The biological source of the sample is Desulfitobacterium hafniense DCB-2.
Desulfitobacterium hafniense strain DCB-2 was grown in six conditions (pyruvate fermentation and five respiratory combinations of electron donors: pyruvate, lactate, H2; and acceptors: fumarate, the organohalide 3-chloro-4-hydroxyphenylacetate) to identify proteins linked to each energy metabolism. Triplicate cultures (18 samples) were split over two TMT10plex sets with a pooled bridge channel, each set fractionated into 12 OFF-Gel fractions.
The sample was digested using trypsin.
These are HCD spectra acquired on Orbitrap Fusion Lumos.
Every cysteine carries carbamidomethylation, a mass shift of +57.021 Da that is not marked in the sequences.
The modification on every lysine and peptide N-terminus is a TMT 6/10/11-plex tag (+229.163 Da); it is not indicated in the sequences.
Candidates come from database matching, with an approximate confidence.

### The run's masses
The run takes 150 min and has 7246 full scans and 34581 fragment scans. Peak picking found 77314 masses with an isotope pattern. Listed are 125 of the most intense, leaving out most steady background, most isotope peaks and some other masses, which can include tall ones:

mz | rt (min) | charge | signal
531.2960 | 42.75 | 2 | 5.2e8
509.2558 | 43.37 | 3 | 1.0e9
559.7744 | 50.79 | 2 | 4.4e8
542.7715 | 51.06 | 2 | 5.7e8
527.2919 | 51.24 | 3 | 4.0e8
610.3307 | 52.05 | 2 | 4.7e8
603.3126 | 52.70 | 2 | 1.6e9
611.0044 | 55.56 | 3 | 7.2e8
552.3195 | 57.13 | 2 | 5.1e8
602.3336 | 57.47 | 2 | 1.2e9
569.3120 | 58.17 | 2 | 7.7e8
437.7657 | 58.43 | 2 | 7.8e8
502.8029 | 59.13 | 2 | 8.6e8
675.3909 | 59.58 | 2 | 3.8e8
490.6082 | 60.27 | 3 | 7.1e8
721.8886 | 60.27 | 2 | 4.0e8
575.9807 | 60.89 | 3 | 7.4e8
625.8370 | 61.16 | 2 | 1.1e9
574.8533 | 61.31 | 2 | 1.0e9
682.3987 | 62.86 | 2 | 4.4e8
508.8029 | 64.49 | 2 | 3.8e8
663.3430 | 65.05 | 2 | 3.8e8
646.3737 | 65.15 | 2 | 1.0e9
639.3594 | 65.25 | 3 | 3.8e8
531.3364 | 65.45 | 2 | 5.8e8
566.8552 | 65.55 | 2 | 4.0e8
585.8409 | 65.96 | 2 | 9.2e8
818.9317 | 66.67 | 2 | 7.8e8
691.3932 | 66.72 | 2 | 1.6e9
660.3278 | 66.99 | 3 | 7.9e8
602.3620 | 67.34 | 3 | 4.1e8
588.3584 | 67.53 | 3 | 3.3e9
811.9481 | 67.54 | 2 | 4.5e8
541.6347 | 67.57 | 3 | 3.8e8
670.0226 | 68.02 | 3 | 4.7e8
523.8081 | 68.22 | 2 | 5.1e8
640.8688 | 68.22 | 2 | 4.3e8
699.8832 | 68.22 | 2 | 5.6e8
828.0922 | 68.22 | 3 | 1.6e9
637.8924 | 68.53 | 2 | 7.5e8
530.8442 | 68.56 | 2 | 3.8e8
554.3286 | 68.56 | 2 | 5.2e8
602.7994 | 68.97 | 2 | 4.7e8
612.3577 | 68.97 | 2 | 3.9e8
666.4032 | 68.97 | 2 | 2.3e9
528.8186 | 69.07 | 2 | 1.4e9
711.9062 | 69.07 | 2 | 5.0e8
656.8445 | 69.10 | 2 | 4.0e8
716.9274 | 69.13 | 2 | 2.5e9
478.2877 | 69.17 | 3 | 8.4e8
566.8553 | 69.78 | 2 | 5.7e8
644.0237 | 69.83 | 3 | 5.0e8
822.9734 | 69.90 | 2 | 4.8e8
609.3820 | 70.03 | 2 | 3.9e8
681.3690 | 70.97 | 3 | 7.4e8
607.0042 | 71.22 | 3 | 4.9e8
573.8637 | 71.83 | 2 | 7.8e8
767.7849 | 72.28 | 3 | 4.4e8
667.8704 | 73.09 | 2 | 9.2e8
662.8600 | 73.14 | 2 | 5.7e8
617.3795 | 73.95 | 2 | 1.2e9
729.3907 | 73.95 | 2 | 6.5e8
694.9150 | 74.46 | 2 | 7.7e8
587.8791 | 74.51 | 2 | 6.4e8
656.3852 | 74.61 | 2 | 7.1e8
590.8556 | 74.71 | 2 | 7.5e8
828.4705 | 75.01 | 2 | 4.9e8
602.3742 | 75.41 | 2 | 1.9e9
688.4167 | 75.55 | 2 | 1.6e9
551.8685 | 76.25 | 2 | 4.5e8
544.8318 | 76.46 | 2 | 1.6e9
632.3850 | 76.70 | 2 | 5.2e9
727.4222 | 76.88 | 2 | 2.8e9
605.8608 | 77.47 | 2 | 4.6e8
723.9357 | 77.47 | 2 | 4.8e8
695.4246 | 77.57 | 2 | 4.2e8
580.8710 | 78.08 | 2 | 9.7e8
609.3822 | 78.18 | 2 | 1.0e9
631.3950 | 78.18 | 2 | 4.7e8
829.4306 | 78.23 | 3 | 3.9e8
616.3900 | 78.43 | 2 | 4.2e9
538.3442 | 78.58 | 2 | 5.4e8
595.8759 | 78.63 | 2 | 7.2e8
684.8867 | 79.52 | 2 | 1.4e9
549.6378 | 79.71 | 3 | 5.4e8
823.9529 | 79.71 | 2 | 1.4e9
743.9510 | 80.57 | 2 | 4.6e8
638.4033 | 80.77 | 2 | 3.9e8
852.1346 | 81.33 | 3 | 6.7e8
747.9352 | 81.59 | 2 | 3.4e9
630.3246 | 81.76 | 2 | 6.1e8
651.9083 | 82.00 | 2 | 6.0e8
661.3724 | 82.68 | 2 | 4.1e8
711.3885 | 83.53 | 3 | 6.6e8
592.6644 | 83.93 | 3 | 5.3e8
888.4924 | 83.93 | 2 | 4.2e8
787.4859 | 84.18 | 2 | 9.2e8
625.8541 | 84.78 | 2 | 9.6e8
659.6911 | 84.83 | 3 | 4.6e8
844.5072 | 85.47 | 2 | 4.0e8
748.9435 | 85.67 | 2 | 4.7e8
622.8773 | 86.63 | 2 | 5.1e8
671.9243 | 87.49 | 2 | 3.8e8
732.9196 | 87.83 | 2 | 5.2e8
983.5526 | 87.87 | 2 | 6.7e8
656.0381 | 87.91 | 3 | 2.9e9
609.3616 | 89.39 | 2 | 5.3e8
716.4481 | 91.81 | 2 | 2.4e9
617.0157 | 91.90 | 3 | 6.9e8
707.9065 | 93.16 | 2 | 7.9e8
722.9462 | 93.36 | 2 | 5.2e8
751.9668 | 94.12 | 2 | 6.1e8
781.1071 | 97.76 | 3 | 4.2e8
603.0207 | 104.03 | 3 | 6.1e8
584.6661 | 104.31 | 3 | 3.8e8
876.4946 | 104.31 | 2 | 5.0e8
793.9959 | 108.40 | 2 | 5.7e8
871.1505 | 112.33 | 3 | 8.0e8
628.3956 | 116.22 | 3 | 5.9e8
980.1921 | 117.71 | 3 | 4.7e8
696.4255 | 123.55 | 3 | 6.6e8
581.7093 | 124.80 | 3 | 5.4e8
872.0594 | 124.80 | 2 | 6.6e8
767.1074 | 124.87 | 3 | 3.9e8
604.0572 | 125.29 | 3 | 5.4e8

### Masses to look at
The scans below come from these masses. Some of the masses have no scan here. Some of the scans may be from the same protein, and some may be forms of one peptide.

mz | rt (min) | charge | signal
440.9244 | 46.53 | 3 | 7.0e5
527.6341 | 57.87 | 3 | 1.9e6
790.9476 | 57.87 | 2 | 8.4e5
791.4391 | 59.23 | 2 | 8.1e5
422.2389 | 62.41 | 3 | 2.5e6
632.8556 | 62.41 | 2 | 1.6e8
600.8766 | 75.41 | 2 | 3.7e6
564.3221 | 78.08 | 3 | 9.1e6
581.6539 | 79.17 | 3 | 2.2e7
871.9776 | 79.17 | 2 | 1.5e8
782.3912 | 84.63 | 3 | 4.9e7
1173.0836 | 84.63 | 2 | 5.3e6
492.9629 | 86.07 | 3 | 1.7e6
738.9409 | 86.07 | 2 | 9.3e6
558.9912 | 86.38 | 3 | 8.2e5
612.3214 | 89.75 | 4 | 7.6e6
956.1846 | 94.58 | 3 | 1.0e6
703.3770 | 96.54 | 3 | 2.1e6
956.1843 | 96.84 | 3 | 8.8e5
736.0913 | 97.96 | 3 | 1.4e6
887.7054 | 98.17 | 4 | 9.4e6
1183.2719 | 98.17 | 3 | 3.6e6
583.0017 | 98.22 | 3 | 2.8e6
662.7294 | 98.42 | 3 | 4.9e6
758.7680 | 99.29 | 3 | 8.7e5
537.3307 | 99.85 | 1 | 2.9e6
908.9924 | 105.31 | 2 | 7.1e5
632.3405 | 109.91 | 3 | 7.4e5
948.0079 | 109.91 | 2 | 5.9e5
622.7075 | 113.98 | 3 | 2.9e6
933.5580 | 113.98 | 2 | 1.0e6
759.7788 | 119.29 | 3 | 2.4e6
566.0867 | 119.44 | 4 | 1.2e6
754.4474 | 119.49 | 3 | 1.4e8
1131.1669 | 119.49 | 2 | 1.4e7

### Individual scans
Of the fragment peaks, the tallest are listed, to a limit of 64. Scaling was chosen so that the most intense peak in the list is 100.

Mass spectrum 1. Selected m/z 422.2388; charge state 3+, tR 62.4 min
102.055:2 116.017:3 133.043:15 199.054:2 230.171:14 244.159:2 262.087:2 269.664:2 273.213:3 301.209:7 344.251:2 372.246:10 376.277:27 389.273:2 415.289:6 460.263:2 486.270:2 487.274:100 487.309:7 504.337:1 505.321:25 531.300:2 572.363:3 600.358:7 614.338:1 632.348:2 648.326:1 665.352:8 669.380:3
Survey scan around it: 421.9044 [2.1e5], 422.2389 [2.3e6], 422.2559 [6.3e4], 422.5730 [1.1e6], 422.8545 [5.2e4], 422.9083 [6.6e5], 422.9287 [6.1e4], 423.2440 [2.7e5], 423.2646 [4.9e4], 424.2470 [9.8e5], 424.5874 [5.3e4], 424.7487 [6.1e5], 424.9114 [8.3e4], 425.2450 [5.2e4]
Interpreted peaks:
  376.28 y1
  505.32 y2
  665.35 y3
  301.21 b1
  372.25 b2
  487.27 b3
  600.36 b4
  487.31 y2-18
  244.16 y2-18^2
  648.33 y3-17
  273.21 a1
  344.25 a2
  572.36 a4
  102.06 Imm-E
  133.04 Imm-C(cam)
  230.17 intact tag
Sequence: AADICEK
Confidence in the match: high

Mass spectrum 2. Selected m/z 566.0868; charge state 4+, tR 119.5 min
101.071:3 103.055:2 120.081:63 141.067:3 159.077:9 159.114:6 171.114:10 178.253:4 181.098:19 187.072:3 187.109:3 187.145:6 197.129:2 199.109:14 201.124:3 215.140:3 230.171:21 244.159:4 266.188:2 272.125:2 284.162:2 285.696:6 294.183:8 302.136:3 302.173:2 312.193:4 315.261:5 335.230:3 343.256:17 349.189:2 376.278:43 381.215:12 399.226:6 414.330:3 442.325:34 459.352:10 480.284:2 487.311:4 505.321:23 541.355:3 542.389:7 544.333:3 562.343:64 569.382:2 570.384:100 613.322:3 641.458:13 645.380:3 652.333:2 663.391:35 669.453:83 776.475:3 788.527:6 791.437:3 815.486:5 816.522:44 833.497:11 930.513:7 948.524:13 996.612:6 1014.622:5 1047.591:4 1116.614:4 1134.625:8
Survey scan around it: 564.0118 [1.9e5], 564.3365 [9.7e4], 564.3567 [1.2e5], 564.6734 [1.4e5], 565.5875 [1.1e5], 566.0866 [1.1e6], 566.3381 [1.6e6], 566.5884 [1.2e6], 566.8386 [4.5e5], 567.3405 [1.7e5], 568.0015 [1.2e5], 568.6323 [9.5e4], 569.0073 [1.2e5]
Interpreted peaks:
  376.28 y1
  505.32 y2
  562.34 y3
  663.39 y4
  776.48 y5
  833.50 y6
  948.52 y7
  1047.59 y8
  1134.63 y9
  343.26 b1
  442.33 b2
  570.38 b3
  669.45 b4
  816.52 b5
  1014.62 b7
  487.31 y2-18
  244.16 y2-18^2
  544.33 y3-18
  645.38 y4-18
  815.49 y6-18
  930.51 y7-18
  1116.61 y9-18
  996.61 b7-18
  315.26 a1
  414.33 a2
  542.39 a3
  641.46 a4
  788.53 a5
  141.07 internal TG-18
  159.08 internal TG
  159.11 internal SV-28
  171.11 internal GL
  181.10 internal PT-18
  187.07 internal GE
  187.11 internal SV
  187.15 internal TI-28
  197.13 internal TI-18
  199.11 internal PT
  201.12 internal IS
  215.14 internal TI
  272.13 internal VDG
  284.16 internal TIS-18
  294.18 internal PTI-18
  302.14 internal SVD
  302.17 internal TIS
  312.19 internal PTI
  399.23 internal PTIS
  613.32 internal PTISVD
  101.07 Imm-Q
  120.08 Imm-F
  230.17 intact tag
Sequence: LVQVFPTISVDGLTGEK
Confidence in the match: high

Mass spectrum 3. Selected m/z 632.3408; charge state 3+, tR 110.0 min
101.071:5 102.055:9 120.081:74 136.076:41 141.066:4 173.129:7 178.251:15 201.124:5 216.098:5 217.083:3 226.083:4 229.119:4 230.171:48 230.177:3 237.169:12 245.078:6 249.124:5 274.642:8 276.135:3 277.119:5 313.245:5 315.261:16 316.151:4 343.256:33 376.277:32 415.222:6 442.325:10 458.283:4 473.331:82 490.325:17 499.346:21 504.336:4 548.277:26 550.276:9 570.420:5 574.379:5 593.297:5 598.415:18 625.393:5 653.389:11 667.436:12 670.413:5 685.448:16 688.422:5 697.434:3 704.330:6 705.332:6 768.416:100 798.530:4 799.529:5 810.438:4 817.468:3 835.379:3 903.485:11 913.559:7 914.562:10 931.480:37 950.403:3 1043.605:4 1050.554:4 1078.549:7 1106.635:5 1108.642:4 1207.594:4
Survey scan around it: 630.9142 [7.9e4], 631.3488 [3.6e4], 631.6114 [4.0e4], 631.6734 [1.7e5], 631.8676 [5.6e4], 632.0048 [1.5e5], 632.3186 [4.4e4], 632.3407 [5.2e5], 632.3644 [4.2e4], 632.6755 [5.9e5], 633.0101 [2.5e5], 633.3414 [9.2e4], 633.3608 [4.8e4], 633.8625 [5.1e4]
Interpreted peaks:
  376.28 y1
  473.33 y2
  237.17 y2^2
  574.38 y3
  688.42 y4
  817.47 y5
  343.26 b1
  490.33 b2
  653.39 b3
  768.42 b4
  931.48 b5
  1078.55 b6
  1207.59 b7
  670.41 y4-18
  315.26 a1
  625.39 a3
  903.49 a5
  1050.55 a6
  216.10 internal NT
  249.12 internal FE-28
  277.12 internal FE
  102.06 Imm-E
  120.08 Imm-F
  136.08 Imm-Y
  230.17 intact tag
Sequence: LFYDYFENTPK
Confidence in the match: high

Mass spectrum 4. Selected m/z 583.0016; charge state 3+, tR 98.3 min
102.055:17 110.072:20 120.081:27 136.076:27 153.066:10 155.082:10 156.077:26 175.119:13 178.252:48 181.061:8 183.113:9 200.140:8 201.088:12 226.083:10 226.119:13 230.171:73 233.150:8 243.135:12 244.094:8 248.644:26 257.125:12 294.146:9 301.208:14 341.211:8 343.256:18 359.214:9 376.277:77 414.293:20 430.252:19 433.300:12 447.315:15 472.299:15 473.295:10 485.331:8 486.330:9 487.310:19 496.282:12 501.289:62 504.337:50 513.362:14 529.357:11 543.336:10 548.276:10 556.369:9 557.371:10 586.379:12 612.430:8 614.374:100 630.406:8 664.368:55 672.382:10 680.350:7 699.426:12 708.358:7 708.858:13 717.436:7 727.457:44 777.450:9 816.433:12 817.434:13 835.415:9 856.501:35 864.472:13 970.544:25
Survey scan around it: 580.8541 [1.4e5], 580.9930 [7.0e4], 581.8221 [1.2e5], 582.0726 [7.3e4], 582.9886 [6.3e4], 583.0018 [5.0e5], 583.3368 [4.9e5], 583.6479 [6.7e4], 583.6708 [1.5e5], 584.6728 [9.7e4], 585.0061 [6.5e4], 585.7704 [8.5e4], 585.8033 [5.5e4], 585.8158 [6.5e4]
Interpreted peaks:
  376.28 y1
  504.34 y2
  664.37 y3
  777.45 y4
  301.21 b1
  430.25 b2
  501.29 b3
  614.37 b4
  727.46 b5
  856.50 b6
  970.54 b7
  487.31 y2-17
  473.30 a3
  586.38 a4
  201.09 internal EA
  226.08 internal EN-18
  243.14 internal LE
  244.09 internal EN
  102.06 Imm-E
  230.17 intact tag
Sequence: AEALLENLCQK
Confidence in the match: high

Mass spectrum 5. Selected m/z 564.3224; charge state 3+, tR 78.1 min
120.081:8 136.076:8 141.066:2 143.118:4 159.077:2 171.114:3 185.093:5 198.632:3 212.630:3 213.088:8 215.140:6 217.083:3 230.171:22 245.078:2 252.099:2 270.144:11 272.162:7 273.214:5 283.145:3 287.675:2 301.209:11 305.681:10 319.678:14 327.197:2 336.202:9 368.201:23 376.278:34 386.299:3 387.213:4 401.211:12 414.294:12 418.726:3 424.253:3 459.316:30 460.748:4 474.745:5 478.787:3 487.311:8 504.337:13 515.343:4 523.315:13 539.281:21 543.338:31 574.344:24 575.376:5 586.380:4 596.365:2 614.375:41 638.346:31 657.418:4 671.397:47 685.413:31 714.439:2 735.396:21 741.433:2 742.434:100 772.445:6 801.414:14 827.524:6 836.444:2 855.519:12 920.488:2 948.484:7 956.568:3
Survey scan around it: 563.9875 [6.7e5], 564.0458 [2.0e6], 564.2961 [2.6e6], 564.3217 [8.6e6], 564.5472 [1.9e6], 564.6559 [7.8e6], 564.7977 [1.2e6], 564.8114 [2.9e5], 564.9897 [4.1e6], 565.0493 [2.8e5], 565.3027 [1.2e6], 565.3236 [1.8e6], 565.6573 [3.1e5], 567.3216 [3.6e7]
Interpreted peaks:
  376.28 y1
  523.32 y2
  638.35 y3
  319.68 y3^2
  735.40 y4
  368.20 y4^2
  836.44 y5
  418.73 y5^2
  301.21 b1
  414.29 b2
  543.34 b3
  614.38 b4
  685.41 b5
  742.43 b6
  855.52 b7
  956.57 b8
  459.32 y2-64
  574.34 y3-64
  287.68 y3-64^2
  671.40 y4-64
  336.20 y4-64^2
  772.45 y5-64
  596.37 b4-18
  273.21 a1
  386.30 a2
  515.34 a3
  586.38 a4
  657.42 a5
  714.44 a6
  827.52 a7
  143.12 internal GI-28
  171.11 internal GI
  185.09 internal PD-28
  213.09 internal PD
  215.14 internal IT
  272.16 internal GIT
  230.17 intact tag
Sequence: AIEAAGITPDM[Oxidation]K
Confidence in the match: high

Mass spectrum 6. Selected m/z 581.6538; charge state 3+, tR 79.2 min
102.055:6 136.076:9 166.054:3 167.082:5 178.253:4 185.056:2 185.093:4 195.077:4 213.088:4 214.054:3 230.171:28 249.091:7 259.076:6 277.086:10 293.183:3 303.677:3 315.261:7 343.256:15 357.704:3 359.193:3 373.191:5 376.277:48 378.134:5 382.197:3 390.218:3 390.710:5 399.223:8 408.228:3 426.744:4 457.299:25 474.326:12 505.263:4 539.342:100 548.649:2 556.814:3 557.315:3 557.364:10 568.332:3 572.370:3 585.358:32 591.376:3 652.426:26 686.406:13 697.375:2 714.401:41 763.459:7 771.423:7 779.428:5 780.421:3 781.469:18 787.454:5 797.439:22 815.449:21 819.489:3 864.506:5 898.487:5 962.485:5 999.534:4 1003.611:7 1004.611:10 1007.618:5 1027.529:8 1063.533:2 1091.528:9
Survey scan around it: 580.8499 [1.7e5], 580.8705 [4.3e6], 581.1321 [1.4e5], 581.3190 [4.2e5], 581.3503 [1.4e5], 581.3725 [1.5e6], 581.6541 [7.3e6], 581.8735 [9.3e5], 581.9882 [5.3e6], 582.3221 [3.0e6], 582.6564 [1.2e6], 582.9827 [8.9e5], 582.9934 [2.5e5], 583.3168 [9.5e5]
Interpreted peaks:
  376.28 y1
  539.34 y2
  652.43 y3
  781.47 y4
  343.26 b1
  457.30 b2
  585.36 b3
  714.40 b4
  815.45 b5
  962.49 b6
  1091.53 b7
  763.46 y4-18
  864.51 y5-64
  568.33 b3-17
  697.38 b4-17
  797.44 b5-18
  898.49 b6-64
  1027.53 b7-64
  315.26 a1
  557.36 a3
  686.41 a4
  787.45 a5
  1063.53 a7
  249.09 internal TM[Oxidation]
  259.08 internal M[Oxidation]E-18
  277.09 internal M[Oxidation]E
  378.13 internal ETM[Oxidation]
  102.06 Imm-E
  136.08 Imm-Y
  230.17 intact tag
Sequence: LNQETM[Oxidation]ELYK
Confidence in the match: high

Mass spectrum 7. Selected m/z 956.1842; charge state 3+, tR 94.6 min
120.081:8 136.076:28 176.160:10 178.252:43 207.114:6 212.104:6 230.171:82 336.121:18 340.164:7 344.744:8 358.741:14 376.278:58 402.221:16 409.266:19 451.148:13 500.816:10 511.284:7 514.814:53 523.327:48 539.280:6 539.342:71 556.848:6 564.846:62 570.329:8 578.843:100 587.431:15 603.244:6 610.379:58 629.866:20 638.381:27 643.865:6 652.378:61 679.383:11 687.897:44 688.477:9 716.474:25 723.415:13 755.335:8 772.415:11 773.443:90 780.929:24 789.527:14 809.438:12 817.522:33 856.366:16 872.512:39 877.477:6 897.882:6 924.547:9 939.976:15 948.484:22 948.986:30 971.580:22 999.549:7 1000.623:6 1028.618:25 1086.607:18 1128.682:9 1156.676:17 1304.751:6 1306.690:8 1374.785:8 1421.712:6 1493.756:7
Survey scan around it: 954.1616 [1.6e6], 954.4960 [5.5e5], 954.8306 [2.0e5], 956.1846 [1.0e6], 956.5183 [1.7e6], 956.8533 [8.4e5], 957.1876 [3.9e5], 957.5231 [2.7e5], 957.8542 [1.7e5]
Interpreted peaks:
  376.28 y1
  539.34 y2
  610.38 y3
  773.44 y4
  872.51 y5
  971.58 y6
  1086.61 y7
  1306.69 y9
  1421.71 y10
  587.43 b1
  716.47 b2
  358.74 b2^2
  817.52 b3
  409.27 b3^2
  1028.62 b5
  514.81 b5^2
  1156.68 b6
  578.84 b6^2
  652.38 b7^2
  1374.79 b8
  687.90 b8^2
  723.42 b9^2
  780.93 b10^2
  809.44 b11^2
  948.48 b13^2
  570.33 b6-17^2
  643.87 b7-17^2
  679.38 b8-17^2
  772.42 b10-17^2
  939.98 b13-17^2
  688.48 a2
  789.53 a3
  1000.62 a5
  1128.68 a6
  212.10 internal PN
  336.12 internal DGY
  340.16 internal PNQ
  451.15 internal DGYD
  120.08 Imm-F
  136.08 Imm-Y
  230.17 intact tag
  948.99 b13^2 iso1
Sequence: KETPNQFAADGYDVVYAYK
Confidence in the match: high

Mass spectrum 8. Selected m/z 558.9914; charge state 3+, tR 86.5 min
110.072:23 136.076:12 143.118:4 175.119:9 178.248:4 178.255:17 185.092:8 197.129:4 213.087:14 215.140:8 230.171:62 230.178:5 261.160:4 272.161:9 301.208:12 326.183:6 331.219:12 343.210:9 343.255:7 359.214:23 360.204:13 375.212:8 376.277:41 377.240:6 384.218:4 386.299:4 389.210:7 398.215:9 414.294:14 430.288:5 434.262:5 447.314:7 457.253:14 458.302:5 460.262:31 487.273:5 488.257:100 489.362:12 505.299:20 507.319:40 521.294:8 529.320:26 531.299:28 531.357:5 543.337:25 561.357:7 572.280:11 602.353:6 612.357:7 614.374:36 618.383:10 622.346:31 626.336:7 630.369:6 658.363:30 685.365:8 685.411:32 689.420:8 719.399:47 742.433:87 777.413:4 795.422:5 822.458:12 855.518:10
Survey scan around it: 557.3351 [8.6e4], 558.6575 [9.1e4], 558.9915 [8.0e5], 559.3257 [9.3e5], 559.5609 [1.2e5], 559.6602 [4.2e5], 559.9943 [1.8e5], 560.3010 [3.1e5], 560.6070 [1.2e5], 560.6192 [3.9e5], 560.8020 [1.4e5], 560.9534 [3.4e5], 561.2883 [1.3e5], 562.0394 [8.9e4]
Compared with scan 5, the neutral mass is about 15.99 Da lighter. Shared peaks include scan 5's b1, b2, b3, b4, b5, b6, b7 and y1. Shifted by that mass, divided by the ion's charge: scan 5's y2 to 507.32, y3 to 622.35, y4 to 719.40, y4^2 to 360.20.
Interpreted peaks:
  376.28 y1
  507.32 y2
  622.35 y3
  719.40 y4
  360.20 y4^2
  531.30 y8^2
  301.21 b1
  414.29 b2
  543.34 b3
  614.37 b4
  685.41 b5
  742.43 b6
  855.52 b7
  386.30 a2
  185.09 internal PD-28
  197.13 internal IT-18
  213.09 internal PD
  215.14 internal IT
  272.16 internal GIT
  230.17 intact tag
Sequence: AIEAAGITPDMK
Confidence in the match: high

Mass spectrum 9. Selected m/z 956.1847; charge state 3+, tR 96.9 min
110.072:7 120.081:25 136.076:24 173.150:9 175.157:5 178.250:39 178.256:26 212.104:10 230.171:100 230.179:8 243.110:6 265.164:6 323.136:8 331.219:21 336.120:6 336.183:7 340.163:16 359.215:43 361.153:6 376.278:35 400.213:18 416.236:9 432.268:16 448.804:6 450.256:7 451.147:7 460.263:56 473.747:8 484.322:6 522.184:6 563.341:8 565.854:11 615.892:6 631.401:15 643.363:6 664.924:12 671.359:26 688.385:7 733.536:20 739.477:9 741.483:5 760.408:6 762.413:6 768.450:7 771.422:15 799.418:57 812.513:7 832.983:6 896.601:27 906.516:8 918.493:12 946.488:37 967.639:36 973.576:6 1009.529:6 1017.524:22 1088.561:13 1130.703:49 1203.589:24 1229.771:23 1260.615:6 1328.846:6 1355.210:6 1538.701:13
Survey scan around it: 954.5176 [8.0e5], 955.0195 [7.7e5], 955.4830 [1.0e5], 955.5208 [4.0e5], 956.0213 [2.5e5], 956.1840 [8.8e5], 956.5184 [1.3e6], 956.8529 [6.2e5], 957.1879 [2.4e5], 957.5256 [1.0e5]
Interpreted peaks:
  376.28 y1
  733.54 y2
  896.60 y3
  448.80 y3^2
  967.64 y4
  484.32 y4^2
  1130.70 y5
  565.85 y5^2
  1229.77 y6
  1328.85 y7
  664.92 y7^2
  359.22 b1
  460.26 b2
  671.36 b4
  799.42 b5
  946.49 b6
  1017.52 b7
  1088.56 b8
  1203.59 b9
  1260.62 b10
  1538.70 b12
  331.22 a1
  432.27 a2
  643.36 a4
  771.42 a5
  918.49 a6
  212.10 internal PN
  243.11 internal NQ
  336.12 internal DGY
  340.16 internal PNQ
  451.15 internal DGYD
  120.08 Imm-F
  136.08 Imm-Y
  230.17 intact tag
Sequence: ETPNQFAADGYDVVYAYKK
Confidence in the match: high

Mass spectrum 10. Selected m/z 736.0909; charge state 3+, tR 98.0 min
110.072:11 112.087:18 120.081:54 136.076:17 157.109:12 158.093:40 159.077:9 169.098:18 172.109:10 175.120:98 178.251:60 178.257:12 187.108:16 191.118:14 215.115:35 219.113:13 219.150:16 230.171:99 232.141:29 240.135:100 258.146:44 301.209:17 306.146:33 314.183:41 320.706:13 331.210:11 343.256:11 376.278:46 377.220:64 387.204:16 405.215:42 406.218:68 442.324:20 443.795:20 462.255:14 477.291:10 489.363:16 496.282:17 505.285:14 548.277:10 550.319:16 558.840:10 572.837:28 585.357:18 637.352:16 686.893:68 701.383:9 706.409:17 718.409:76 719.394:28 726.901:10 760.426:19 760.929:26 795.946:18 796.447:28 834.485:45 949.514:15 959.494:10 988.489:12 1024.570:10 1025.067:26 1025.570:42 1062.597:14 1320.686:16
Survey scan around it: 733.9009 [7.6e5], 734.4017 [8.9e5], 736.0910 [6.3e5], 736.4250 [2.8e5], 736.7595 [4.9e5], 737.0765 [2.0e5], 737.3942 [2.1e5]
Interpreted peaks:
  175.12 y1
  834.49 y7
  949.51 y8
  1062.60 y9
  1320.69 y11
  301.21 b1
  443.80 b4^2
  572.84 b6^2
  686.89 b8^2
  760.43 b9^2
  795.95 b10^2
  157.11 y1-18
  158.09 y1-17
  112.09 Imm-R-17
  120.08 Imm-F
  230.17 intact tag
  760.93 b9^2 iso1
  796.45 b10^2 iso1
Sequence: AIKDEEIDFAILQSR
Confidence in the match: high

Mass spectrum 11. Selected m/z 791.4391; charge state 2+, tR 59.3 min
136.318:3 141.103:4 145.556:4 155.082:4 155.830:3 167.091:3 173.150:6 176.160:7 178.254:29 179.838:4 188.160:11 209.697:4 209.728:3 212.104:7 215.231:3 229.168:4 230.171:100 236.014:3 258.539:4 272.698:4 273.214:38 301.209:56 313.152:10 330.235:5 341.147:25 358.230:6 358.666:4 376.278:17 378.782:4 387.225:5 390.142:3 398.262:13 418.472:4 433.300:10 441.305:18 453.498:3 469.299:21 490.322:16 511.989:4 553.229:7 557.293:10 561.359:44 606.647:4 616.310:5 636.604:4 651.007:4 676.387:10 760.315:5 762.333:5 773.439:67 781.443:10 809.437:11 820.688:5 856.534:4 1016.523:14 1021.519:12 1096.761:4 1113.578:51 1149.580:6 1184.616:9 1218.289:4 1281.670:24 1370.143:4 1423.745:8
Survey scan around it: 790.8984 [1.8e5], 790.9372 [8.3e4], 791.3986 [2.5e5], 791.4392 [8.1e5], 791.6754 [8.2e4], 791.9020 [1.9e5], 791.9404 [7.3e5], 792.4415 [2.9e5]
Interpreted peaks:
  376.28 y1
  433.30 y2
  490.32 y3
  561.36 y4
  676.39 y5
  773.44 y6
  387.23 y6^2
  1016.52 y9
  1113.58 y10
  557.29 y10^2
  1184.62 y11
  1281.67 y12
  301.21 b1
  398.26 b2
  469.30 b3
  809.44 b7
  1021.52 b9
  1149.58 b11
  273.21 a1
  441.31 a3
  781.44 a7
  155.08 internal PG
  212.10 internal PGG
  341.15 internal PGGE
  553.23 internal PGGEPN[Deamidated]
  230.17 intact tag
Sequence: APAPGGEPN[Deamidated]AGGK
Confidence in the match: high

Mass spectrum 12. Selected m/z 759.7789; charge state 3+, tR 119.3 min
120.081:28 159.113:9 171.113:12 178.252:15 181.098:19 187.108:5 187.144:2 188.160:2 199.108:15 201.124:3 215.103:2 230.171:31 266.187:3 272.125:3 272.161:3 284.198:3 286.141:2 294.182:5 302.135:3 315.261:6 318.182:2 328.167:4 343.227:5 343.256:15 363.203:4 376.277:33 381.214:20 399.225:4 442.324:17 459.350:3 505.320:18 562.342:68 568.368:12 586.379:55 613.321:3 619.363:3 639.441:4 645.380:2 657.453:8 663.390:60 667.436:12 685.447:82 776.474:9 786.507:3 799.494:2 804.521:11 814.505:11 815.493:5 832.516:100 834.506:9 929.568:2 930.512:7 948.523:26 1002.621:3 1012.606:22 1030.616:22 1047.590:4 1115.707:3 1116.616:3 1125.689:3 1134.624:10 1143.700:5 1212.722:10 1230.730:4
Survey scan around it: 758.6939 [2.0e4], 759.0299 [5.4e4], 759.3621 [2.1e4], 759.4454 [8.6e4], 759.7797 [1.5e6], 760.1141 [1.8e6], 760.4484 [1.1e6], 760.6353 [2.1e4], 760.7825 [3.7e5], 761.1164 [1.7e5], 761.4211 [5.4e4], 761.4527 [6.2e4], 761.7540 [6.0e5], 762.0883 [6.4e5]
Interpreted peaks: none made
Sequence: unassigned

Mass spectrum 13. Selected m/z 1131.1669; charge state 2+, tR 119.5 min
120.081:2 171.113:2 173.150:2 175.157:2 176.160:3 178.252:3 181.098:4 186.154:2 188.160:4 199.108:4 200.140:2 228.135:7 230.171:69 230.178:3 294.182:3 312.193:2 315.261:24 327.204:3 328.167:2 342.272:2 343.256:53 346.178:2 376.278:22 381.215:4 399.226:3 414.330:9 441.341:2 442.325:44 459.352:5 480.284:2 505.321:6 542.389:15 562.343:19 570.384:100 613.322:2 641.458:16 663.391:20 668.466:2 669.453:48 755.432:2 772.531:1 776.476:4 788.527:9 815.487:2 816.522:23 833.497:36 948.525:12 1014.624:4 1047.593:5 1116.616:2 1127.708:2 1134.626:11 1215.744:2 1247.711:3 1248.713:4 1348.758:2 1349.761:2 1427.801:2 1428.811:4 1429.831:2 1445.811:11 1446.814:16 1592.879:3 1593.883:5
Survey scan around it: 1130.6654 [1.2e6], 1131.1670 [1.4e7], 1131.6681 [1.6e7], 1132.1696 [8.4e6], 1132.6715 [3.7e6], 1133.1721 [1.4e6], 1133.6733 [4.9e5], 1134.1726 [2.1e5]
Same neutral mass as scan 2, at another charge and at about the same time. Shared peaks include scan 2's y2, y3, y4, y5, y6, y7, y8 and y9.
Interpreted peaks:
  376.28 y1
  505.32 y2
  562.34 y3
  663.39 y4
  776.48 y5
  833.50 y6
  948.53 y7
  1047.59 y8
  1134.63 y9
  1247.71 y10
  1348.76 y11
  1445.81 y12
  1592.88 y13
  343.26 b1
  442.33 b2
  570.38 b3
  669.45 b4
  816.52 b5
  1014.62 b7
  1127.71 b8
  815.49 y6-18
  1116.62 y9-18
  1427.80 y12-18
  315.26 a1
  414.33 a2
  542.39 a3
  641.46 a4
  788.53 a5
  171.11 internal GL
  181.10 internal PT-18
  199.11 internal PT
  200.14 internal VQ-28
  228.14 internal VQ
  294.18 internal PTI-18
  312.19 internal PTI
  327.20 internal VQV
  328.17 internal FPT-18
  346.18 internal FPT
  399.23 internal PTIS
  613.32 internal PTISVD
  120.08 Imm-F
  230.17 intact tag
  1248.71 y10 iso1
  1349.76 y11 iso1
  1446.81 y12 iso1
Sequence: LVQVFPTISVDGLTGEK
Confidence in the match: high

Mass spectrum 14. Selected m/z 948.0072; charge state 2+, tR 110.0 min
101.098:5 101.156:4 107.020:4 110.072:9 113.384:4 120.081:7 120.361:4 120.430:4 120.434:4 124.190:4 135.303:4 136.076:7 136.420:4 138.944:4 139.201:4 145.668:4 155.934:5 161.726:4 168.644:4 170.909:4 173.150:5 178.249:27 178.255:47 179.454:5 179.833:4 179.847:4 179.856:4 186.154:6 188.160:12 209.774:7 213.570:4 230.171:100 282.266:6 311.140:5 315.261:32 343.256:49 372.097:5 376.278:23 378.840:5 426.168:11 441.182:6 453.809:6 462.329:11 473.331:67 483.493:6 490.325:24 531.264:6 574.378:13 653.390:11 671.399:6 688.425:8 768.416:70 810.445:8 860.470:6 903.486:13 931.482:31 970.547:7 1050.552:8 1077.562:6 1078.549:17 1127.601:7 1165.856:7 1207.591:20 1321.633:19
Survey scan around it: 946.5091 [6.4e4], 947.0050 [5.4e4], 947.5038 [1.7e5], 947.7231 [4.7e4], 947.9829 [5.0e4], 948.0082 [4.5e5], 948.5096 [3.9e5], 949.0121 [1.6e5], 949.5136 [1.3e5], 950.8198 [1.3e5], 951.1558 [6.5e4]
Same neutral mass as scan 3, at another charge and at about the same time. The peaks in common include that scan's b4, b5, b6, b7, y1, y2, y3 and y4.
Interpreted peaks:
  376.28 y1
  473.33 y2
  574.38 y3
  688.43 y4
  1127.60 y7
  343.26 b1
  490.33 b2
  653.39 b3
  768.42 b4
  931.48 b5
  1078.55 b6
  1207.59 b7
  1321.63 b8
  671.40 y4-17
  315.26 a1
  462.33 a2
  903.49 a5
  1050.55 a6
  311.14 internal FY
  426.17 internal FYD
  120.08 Imm-F
  136.08 Imm-Y
  230.17 intact tag
Sequence: LFYDYFENTPK
Confidence in the match: high

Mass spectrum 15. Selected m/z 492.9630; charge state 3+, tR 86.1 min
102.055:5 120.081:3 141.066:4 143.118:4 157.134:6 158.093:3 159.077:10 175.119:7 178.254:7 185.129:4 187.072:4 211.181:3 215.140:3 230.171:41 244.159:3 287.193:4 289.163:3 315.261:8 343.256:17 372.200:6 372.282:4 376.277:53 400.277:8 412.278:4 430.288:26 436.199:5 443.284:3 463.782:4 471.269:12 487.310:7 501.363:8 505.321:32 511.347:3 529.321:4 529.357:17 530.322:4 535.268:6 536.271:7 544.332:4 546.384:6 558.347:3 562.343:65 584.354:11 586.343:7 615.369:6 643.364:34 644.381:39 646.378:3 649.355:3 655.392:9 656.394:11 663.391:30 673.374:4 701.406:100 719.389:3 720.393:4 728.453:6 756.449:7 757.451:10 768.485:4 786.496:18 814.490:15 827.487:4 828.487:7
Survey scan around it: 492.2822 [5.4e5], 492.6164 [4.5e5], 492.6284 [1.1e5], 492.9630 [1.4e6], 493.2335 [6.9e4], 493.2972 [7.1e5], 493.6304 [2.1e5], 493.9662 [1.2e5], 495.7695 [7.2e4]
Compared with scan 2, the neutral mass is about 784.45 Da lighter. Recurring here: scan 2's b1, y1, y2, y3 and y4.
Interpreted peaks:
  376.28 y1
  505.32 y2
  562.34 y3
  663.39 y4
  343.26 b1
  430.29 b2
  529.36 b3
  644.38 b4
  701.41 b5
  814.49 b6
  487.31 y2-18
  244.16 y2-18^2
  544.33 y3-18
  412.28 b2-18
  511.35 b3-18
  315.26 a1
  501.36 a3
  786.50 a6
  141.07 internal TG-18
  159.08 internal TG
  187.07 internal GE
  215.14 internal LT
  102.06 Imm-E
  230.17 intact tag
Sequence: ISVDGLTGEK
Confidence in the match: high

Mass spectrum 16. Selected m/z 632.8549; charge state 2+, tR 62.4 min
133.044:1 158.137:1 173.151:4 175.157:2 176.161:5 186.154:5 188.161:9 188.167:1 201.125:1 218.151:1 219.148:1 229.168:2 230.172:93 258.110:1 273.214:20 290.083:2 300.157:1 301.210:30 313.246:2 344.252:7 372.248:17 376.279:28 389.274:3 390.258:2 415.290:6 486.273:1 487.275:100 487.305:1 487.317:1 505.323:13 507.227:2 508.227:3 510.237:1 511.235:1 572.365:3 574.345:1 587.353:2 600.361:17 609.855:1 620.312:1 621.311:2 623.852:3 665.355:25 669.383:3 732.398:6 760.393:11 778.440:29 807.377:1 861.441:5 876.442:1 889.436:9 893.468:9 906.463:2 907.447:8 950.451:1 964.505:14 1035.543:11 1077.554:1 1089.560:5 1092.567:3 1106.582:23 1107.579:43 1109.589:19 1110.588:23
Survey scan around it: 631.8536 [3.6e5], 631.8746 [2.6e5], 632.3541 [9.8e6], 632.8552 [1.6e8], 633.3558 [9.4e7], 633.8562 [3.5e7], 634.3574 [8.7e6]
Same neutral mass as scan 1, at another charge and at about the same time. Shared peaks include that scan's b1, b2, b3, b4, y1, y2 and y3.
Interpreted peaks:
  376.28 y1
  505.32 y2
  665.36 y3
  778.44 y4
  893.47 y5
  964.51 y6
  301.21 b1
  372.25 b2
  487.28 b3
  600.36 b4
  760.39 b5
  889.44 b6
  487.32 y2-18
  876.44 y5-17
  273.21 a1
  344.25 a2
  572.37 a4
  732.40 a5
  861.44 a6
  623.85 precursor-18^2
  290.08 internal CE
  300.16 internal ADI
  133.04 Imm-C(cam)
  230.17 intact tag
Sequence: AADICEK
Confidence in the match: high

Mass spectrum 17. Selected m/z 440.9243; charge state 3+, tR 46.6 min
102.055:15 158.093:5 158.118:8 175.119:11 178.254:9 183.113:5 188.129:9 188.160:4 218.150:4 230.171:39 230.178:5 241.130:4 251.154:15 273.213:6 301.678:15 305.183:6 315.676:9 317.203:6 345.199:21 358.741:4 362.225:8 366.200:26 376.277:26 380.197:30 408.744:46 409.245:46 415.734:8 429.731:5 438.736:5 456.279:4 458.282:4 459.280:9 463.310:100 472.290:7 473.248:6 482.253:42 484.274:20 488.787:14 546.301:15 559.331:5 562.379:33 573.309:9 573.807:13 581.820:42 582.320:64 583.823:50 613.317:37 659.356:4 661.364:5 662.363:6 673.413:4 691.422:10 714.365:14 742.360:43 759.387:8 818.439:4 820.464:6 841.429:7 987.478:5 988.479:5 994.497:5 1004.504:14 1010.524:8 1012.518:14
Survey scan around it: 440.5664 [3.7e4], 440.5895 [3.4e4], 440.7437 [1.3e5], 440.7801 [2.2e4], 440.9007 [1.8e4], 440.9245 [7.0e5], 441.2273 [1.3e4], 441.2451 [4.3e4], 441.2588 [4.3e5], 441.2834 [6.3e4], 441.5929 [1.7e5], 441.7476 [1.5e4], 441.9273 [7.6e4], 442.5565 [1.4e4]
Interpreted peaks:
  376.28 y1
  463.31 y2
  562.38 y3
  691.42 y4
  820.46 y5
  488.79 y6^2
  345.20 b1
  251.15 b2^2
  315.68 b3^2
  759.39 b4
  380.20 b4^2
  429.73 b5^2
  473.25 b6^2
  673.41 y4-18
  484.27 b2-17
  613.32 b3-17
  742.36 b4-17
  841.43 b5-17
  317.20 a1
  102.06 Imm-E
  230.17 intact tag
Sequence: DREEVSK
Confidence in the match: high

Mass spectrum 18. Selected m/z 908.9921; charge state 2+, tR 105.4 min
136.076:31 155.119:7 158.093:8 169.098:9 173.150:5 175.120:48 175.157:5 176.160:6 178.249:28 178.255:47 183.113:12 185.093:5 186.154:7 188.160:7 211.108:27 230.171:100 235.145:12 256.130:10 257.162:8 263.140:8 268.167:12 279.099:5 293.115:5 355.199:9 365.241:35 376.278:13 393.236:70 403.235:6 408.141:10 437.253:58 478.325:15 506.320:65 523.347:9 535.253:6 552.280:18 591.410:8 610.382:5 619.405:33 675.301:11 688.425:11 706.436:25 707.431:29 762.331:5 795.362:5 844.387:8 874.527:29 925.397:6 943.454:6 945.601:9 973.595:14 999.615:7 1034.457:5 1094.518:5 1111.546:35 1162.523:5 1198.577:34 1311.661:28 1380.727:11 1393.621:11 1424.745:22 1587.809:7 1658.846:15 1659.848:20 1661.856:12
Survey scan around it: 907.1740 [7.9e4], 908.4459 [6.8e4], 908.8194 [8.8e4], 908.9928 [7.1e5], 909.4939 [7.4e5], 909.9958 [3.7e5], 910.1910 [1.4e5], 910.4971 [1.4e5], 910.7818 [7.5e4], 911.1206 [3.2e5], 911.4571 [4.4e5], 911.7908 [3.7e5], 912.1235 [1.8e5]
Interpreted peaks:
  175.12 y1
  437.25 y3
  552.28 y4
  844.39 y6
  943.45 y7
  1111.55 y9
  1198.58 y10
  1311.66 y11
  1424.75 y12
  393.24 b1
  506.32 b2
  619.41 b3
  706.44 b4
  874.53 b6
  973.60 b7
  1380.73 b10
  158.09 y1-17
  257.16 y2-17
  535.25 y4-17
  1094.52 y9-17
  688.43 b4-18
  365.24 a1
  478.33 a2
  591.41 a3
  945.60 a7
  169.10 internal PA
  185.09 internal SP
  235.15 internal VY-28
  256.13 internal SPA
  263.14 internal VY
  268.17 internal PAV
  279.10 internal DY
  293.12 internal YE
  355.20 internal SPAV
  408.14 internal YED
  675.30 internal PAVYED
  136.08 Imm-Y
  230.17 intact tag
Sequence: YLISPAVYEDYVR
Confidence in the match: high

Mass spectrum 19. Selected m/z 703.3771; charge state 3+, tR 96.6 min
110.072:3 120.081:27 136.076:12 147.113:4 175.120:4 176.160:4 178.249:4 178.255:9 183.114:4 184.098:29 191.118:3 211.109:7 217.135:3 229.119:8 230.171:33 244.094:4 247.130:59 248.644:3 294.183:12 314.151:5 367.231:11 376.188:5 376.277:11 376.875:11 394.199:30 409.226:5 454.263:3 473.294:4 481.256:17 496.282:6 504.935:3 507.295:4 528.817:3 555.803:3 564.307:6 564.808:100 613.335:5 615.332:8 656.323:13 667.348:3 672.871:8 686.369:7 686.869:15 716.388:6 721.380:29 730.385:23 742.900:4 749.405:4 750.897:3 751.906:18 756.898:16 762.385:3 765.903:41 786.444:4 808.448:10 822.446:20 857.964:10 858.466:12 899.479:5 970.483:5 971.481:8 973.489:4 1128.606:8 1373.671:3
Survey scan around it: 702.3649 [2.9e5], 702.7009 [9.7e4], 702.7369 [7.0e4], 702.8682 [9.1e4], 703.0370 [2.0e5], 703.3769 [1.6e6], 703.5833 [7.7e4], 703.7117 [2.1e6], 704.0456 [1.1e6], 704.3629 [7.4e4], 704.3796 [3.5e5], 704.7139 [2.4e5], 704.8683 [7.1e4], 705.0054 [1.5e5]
Interpreted peaks: none made
Sequence: no peptide assigned

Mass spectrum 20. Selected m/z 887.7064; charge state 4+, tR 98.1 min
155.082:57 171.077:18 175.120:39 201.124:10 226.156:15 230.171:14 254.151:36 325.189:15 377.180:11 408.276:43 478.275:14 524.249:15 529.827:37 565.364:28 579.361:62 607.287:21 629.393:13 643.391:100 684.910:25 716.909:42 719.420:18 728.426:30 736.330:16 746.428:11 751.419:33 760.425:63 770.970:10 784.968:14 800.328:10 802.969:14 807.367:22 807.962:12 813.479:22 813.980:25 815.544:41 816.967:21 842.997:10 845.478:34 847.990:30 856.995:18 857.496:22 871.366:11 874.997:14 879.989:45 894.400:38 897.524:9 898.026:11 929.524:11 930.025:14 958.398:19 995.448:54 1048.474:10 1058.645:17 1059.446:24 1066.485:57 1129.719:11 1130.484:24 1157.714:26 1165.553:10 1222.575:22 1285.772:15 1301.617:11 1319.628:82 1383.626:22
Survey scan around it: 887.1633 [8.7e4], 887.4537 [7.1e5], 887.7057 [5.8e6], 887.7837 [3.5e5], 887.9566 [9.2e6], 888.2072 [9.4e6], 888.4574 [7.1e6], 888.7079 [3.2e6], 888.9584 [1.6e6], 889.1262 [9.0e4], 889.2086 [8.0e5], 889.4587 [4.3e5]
Interpreted peaks:
  175.12 y1
  377.18 y3
  524.25 y4
  800.33 y6
  871.37 y7
  958.40 y8
  1059.45 y9
  1130.48 y10
  1383.63 y13
  815.54 b3
  408.28 b3^2
  1058.65 b5
  529.83 b5^2
  1157.71 b6
  579.36 b6^2
  1285.77 b7
  643.39 b7^2
  716.91 b8^2
  760.43 b9^2
  816.97 b10^2
  845.48 b11^2
  607.29 y5-64
  736.33 y6-64
  807.37 y7-64
  894.40 y8-64
  995.45 y9-64
  1066.49 y10-64
  1165.55 y11-64
  1222.58 y12-64
  1319.63 y13-64
  751.42 b9-18^2
  807.96 b10-18^2
  879.99 b12-18^2
  929.52 b13-18^2
  1129.72 a6
  155.08 internal PG
  201.12 internal SL
  254.15 internal PGV
  325.19 internal PGVA
  230.17 intact tag
  930.03 b13-18^2 iso1
Sequence: LKDWGVQM[Oxidation]SLGSVTSTPGVATSAEM[Oxidation]FSDR
Confidence in the match: high

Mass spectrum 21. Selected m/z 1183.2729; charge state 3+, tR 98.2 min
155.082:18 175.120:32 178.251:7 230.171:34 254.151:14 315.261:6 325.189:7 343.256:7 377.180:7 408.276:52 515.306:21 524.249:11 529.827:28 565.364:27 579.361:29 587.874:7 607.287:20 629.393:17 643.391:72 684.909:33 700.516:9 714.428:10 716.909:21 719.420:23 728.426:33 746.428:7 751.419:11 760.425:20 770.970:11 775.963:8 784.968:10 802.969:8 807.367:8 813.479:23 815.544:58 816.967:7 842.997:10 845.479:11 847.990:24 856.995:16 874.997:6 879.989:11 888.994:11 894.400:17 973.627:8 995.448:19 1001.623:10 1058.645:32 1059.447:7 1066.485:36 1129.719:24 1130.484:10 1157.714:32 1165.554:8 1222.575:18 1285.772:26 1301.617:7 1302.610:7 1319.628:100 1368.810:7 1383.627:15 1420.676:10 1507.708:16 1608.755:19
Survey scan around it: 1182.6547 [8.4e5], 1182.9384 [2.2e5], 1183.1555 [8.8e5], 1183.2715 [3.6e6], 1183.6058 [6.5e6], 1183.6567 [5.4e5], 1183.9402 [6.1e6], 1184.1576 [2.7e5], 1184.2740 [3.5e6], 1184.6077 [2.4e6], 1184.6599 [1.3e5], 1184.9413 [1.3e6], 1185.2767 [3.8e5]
Same neutral mass as scan 20, in a different charge state and at about the same time. Recurring here: that scan's b10^2, b11^2, y1, y3, y4, y9, y10 and y13.
Interpreted peaks:
  175.12 y1
  377.18 y3
  524.25 y4
  1059.45 y9
  1130.48 y10
  1383.63 y13
  343.26 b1
  700.52 b2
  815.54 b3
  408.28 b3^2
  1001.62 b4
  1058.65 b5
  529.83 b5^2
  1157.71 b6
  579.36 b6^2
  1285.77 b7
  643.39 b7^2
  716.91 b8^2
  760.43 b9^2
  816.97 b10^2
  845.48 b11^2
  888.99 b12^2
  607.29 y5-64
  807.37 y7-64
  894.40 y8-64
  995.45 y9-64
  1066.49 y10-64
  1165.55 y11-64
  1222.58 y12-64
  1319.63 y13-64
  1420.68 y14-64
  1507.71 y15-64
  1608.76 y16-64
  1368.81 b8-64
  751.42 b9-18^2
  879.99 b12-18^2
  315.26 a1
  973.63 a4
  1129.72 a6
  155.08 internal PG
  254.15 internal PGV
  325.19 internal PGVA
  230.17 intact tag
Sequence: LKDWGVQM[Oxidation]SLGSVTSTPGVATSAEM[Oxidation]FSDR
Confidence in the match: high

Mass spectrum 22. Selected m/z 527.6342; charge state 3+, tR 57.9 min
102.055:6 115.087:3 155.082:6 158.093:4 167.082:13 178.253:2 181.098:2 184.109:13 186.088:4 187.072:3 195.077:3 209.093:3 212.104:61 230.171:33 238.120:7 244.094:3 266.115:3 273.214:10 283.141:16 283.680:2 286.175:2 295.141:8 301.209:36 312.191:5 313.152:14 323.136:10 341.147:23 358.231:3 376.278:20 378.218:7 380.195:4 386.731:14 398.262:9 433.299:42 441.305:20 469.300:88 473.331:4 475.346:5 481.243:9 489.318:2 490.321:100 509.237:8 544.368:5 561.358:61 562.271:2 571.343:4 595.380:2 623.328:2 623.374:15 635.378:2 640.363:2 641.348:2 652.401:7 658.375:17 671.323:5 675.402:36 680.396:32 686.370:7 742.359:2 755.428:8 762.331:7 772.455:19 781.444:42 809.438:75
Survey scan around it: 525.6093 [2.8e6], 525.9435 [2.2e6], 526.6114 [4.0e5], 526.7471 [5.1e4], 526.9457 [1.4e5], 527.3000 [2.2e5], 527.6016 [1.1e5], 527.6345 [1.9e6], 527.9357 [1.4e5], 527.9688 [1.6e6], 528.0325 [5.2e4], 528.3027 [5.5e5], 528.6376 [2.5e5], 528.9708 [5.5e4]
Compared with scan 11, this peptide measures about 0.98 Da lighter. Recurring here: that scan's b1, b2, b3, b7, y1, y2, y3 and y4. Moved by the same mass, divided by the ion's charge: scan 11's y5 to 675.40, y6 to 772.46, y6^2 to 386.73.
Interpreted peaks:
  376.28 y1
  433.30 y2
  490.32 y3
  561.36 y4
  675.40 y5
  772.46 y6
  386.73 y6^2
  301.21 b1
  398.26 b2
  469.30 b3
  623.37 b5
  680.40 b6
  809.44 b7
  658.38 y5-17
  755.43 y6-17
  378.22 y6-17^2
  273.21 a1
  441.31 a3
  595.38 a5
  652.40 a6
  781.44 a7
  155.08 internal PG
  158.09 internal NA-28
  184.11 internal PN-28
  186.09 internal NA
  187.07 internal GE
  212.10 internal PN
  244.09 internal GGE
  283.14 internal PNA
  323.14 internal EPN-18
  341.15 internal EPN
  380.20 internal PAPGG
  509.24 internal PAPGGE
  102.06 Imm-E
  230.17 intact tag
Sequence: APAPGGEPNAGGK
Confidence in the match: high

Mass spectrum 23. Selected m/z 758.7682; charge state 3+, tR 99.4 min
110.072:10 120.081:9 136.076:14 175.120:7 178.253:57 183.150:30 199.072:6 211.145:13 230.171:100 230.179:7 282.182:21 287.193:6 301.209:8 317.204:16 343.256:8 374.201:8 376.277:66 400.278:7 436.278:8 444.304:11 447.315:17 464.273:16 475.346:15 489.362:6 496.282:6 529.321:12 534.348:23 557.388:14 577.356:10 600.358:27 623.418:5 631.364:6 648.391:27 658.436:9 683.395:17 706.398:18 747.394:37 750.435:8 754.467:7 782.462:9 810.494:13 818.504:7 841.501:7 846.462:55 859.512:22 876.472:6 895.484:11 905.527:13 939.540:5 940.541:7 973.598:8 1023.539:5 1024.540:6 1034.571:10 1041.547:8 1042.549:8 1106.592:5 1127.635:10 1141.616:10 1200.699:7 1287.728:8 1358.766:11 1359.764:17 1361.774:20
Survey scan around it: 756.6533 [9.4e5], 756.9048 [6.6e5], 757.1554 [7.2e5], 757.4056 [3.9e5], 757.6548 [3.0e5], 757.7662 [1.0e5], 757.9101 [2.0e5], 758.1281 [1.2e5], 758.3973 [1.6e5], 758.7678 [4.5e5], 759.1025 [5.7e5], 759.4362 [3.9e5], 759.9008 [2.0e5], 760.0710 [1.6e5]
Interpreted peaks:
  376.28 y1
  447.32 y2
  534.35 y3
  648.39 y4
  818.50 y6
  905.53 y7
  1034.57 y8
  301.21 b1
  400.28 b2
  529.32 b3
  600.36 b4
  747.39 b5
  846.46 b6
  1127.64 b9
  631.36 y4-17
  683.40 b5-64
  782.46 b6-64
  282.18 internal PIA
  230.17 intact tag
Sequence: AVEAM[Oxidation]VPIAIESGINSAK
Confidence in the match: high

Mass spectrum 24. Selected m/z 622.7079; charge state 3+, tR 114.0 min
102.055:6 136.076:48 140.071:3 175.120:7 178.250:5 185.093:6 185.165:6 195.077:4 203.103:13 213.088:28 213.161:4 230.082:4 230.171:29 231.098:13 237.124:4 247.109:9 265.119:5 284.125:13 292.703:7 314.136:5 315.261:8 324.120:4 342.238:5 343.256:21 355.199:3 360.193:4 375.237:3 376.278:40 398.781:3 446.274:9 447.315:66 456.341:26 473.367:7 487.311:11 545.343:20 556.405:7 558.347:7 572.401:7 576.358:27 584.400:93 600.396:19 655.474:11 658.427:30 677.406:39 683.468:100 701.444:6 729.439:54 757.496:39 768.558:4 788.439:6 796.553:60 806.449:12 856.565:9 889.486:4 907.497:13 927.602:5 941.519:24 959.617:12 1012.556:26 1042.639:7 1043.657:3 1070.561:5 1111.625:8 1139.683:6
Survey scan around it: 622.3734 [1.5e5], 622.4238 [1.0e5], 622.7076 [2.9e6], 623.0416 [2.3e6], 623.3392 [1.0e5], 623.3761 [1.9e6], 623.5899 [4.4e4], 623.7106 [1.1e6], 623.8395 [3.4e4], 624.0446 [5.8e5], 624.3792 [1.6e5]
Interpreted peaks:
  376.28 y1
  447.32 y2
  576.36 y3
  677.41 y4
  806.45 y5
  907.50 y6
  1070.56 y7
  343.26 b1
  456.34 b2
  584.40 b3
  683.47 b4
  796.55 b5
  959.62 b6
  558.35 y3-18
  788.44 y5-18
  889.49 y6-18
  315.26 a1
  556.41 a3
  655.47 a4
  768.56 a5
  185.17 internal VL-28
  203.10 internal TE-28
  213.09 internal TE-18
  213.16 internal VL
  231.10 internal TE
  237.12 internal YT-28
  247.11 internal YT-18
  265.12 internal YT
  102.06 Imm-E
  136.08 Imm-Y
  230.17 intact tag
Sequence: ILQVLYTETEAK
Confidence in the match: high
Likely interfering peptide: LSGLEPDAVVIVATVR/3 at m/z 623.38, with y1 175.12, y3 375.24, y4 446.27, b3 487.31, y5 545.34, b4 600.40, y6 658.43, b5 729.44, y7 757.50, y8 856.57, y9 927.60, b7 941.52, b8 1012.56, b9 1111.63, y11 1139.68

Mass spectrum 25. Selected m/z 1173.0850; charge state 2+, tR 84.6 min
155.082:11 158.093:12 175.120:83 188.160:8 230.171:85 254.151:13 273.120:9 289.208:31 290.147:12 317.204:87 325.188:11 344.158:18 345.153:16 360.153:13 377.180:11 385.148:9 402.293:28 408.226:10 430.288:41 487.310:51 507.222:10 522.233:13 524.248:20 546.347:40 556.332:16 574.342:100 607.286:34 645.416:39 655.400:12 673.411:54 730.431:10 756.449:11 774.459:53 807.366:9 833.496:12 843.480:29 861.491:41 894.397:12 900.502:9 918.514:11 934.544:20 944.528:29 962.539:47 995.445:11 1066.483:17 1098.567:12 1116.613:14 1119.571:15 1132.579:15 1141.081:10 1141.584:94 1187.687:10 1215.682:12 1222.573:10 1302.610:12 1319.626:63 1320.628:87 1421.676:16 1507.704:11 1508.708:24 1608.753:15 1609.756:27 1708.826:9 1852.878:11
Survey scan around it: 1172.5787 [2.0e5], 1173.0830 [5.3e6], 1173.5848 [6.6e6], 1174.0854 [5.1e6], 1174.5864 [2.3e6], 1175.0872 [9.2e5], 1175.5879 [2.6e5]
Compared with scan 20, the neutral mass is about 1202.64 Da lighter. Shared peaks include scan 20's y1, y3 and y4.
Interpreted peaks:
  175.12 y1
  290.15 y2
  377.18 y3
  524.25 y4
  317.20 b1
  430.29 b2
  487.31 b3
  574.34 b4
  673.41 b5
  774.46 b6
  861.49 b7
  962.54 b8
  1116.61 b10
  1215.68 b11
  158.09 y1-17
  273.12 y2-17
  360.15 y3-17
  507.22 y4-17
  607.29 y5-64
  807.37 y7-64
  894.40 y8-64
  995.45 y9-64
  1066.48 y10-64
  1222.57 y12-64
  1319.63 y13-64
  1507.70 y15-64
  1608.75 y16-64
  556.33 b4-18
  655.40 b5-18
  756.45 b6-18
  843.48 b7-18
  944.53 b8-18
  289.21 a1
  402.29 a2
  546.35 a4
  645.42 a5
  833.50 a7
  934.54 a8
  1187.69 a11
  1141.08 precursor-64^2
  155.08 internal PG
  254.15 internal PGV
  325.19 internal PGVA
  230.17 intact tag
  1320.63 y13-64 iso1
  1609.76 y16-64 iso1
Sequence: SLGSVTSTPGVATSAEM[Oxidation]FSDR
Confidence in the match: fairly high

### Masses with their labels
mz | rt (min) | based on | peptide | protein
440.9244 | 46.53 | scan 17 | DREEVSK | Uncharacterized protein (B8FSL3)
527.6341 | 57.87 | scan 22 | APAPGGEPNAGGK | Extracellular ligand-binding receptor (B8G0I4)
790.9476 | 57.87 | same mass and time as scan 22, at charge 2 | APAPGGEPNAGGK | Extracellular ligand-binding receptor (B8G0I4)
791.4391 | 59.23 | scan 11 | APAPGGEPN[Deamidated]AGGK | Extracellular ligand-binding receptor (B8G0I4)
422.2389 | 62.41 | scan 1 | AADICEK | Extracellular ligand-binding receptor (B8G0I4)
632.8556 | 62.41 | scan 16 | AADICEK | Extracellular ligand-binding receptor (B8G0I4)
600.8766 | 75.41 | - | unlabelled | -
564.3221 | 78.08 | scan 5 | AIEAAGITPDM[Oxidation]K | Extracellular ligand-binding receptor (B8G0I4)
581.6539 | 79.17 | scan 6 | LNQETM[Oxidation]ELYK | 60 kDa inner membrane insertion protein (B8G0L5)
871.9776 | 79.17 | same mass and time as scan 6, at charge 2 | LNQETM[Oxidation]ELYK | 60 kDa inner membrane insertion protein (B8G0L5)
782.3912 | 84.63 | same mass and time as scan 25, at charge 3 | SLGSVTSTPGVATSAEM[Oxidation]FSDR | Extracellular ligand-binding receptor (B8G0I4)
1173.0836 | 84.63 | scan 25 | SLGSVTSTPGVATSAEM[Oxidation]FSDR | Extracellular ligand-binding receptor (B8G0I4)
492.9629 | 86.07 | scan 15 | ISVDGLTGEK | Extracellular ligand-binding receptor (B8G0I4)
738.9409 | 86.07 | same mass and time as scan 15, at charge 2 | ISVDGLTGEK | Extracellular ligand-binding receptor (B8G0I4)
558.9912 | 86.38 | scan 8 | AIEAAGITPDMK | Extracellular ligand-binding receptor (B8G0I4)
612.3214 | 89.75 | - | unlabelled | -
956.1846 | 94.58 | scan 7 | KETPNQFAADGYDVVYAYK | Extracellular ligand-binding receptor (B8G0I4)
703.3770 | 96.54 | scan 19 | unlabelled | -
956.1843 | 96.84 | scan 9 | ETPNQFAADGYDVVYAYKK | Extracellular ligand-binding receptor (B8G0I4)
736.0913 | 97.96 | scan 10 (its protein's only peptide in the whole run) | AIKDEEIDFAILQSR | Uncharacterized protein (B8FPA5) (rests on one peptide)
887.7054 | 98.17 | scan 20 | LKDWGVQM[Oxidation]SLGSVTSTPGVATSAEM[Oxidation]FSDR | Extracellular ligand-binding receptor (B8G0I4)
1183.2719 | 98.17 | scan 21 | LKDWGVQM[Oxidation]SLGSVTSTPGVATSAEM[Oxidation]FSDR | Extracellular ligand-binding receptor (B8G0I4)
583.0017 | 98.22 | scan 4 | AEALLENLCQK | 4Fe-4S ferredoxin iron-sulfur binding domain protein (B8FS20)
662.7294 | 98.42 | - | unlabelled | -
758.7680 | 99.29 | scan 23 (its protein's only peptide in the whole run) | AVEAM[Oxidation]VPIAIESGINSAK | Uroporphyrinogen decarboxylase (URO-D) domain-containing protein (B8FPC8) (rests on one peptide)
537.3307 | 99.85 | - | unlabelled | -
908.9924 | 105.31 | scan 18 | YLISPAVYEDYVR | Uncharacterized protein (B8FSL3)
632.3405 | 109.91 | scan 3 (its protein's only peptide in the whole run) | LFYDYFENTPK | Uncharacterized protein (B8FRR3) (rests on one peptide)
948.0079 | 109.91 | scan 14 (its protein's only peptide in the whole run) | LFYDYFENTPK | Uncharacterized protein (B8FRR3) (rests on one peptide)
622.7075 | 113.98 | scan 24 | ILQVLYTETEAK | 4Fe-4S ferredoxin iron-sulfur binding domain protein (B8FS20)
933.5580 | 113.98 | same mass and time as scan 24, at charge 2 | ILQVLYTETEAK | 4Fe-4S ferredoxin iron-sulfur binding domain protein (B8FS20)
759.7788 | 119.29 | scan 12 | unlabelled | -
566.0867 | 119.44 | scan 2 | LVQVFPTISVDGLTGEK | Extracellular ligand-binding receptor (B8G0I4)
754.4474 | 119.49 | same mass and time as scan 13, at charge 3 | LVQVFPTISVDGLTGEK | Extracellular ligand-binding receptor (B8G0I4)
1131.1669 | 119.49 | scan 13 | LVQVFPTISVDGLTGEK | Extracellular ligand-binding receptor (B8G0I4)

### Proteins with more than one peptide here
- Scans 1, 2, 5, 7, 8, 9, 11, 13, 15, 16, 20, 21, 22 and 25: 9 peptides of Extracellular ligand-binding receptor (Dhaf_4926, B8G0I4). These scans cover residues 27-39, 106-134 and 314-369 of its 396 residues.
- Scans 4 and 24: 2 peptides of 4Fe-4S ferredoxin iron-sulfur binding domain protein (Dhaf_2122, B8FS20). These scans cover residues 33-44 and 70-80 of its 421 residues.
- Scans 17 and 18: 2 peptides of Uncharacterized protein (Dhaf_2190, B8FSL3). These scans cover residues 20-26 and 68-80 of its 341 residues.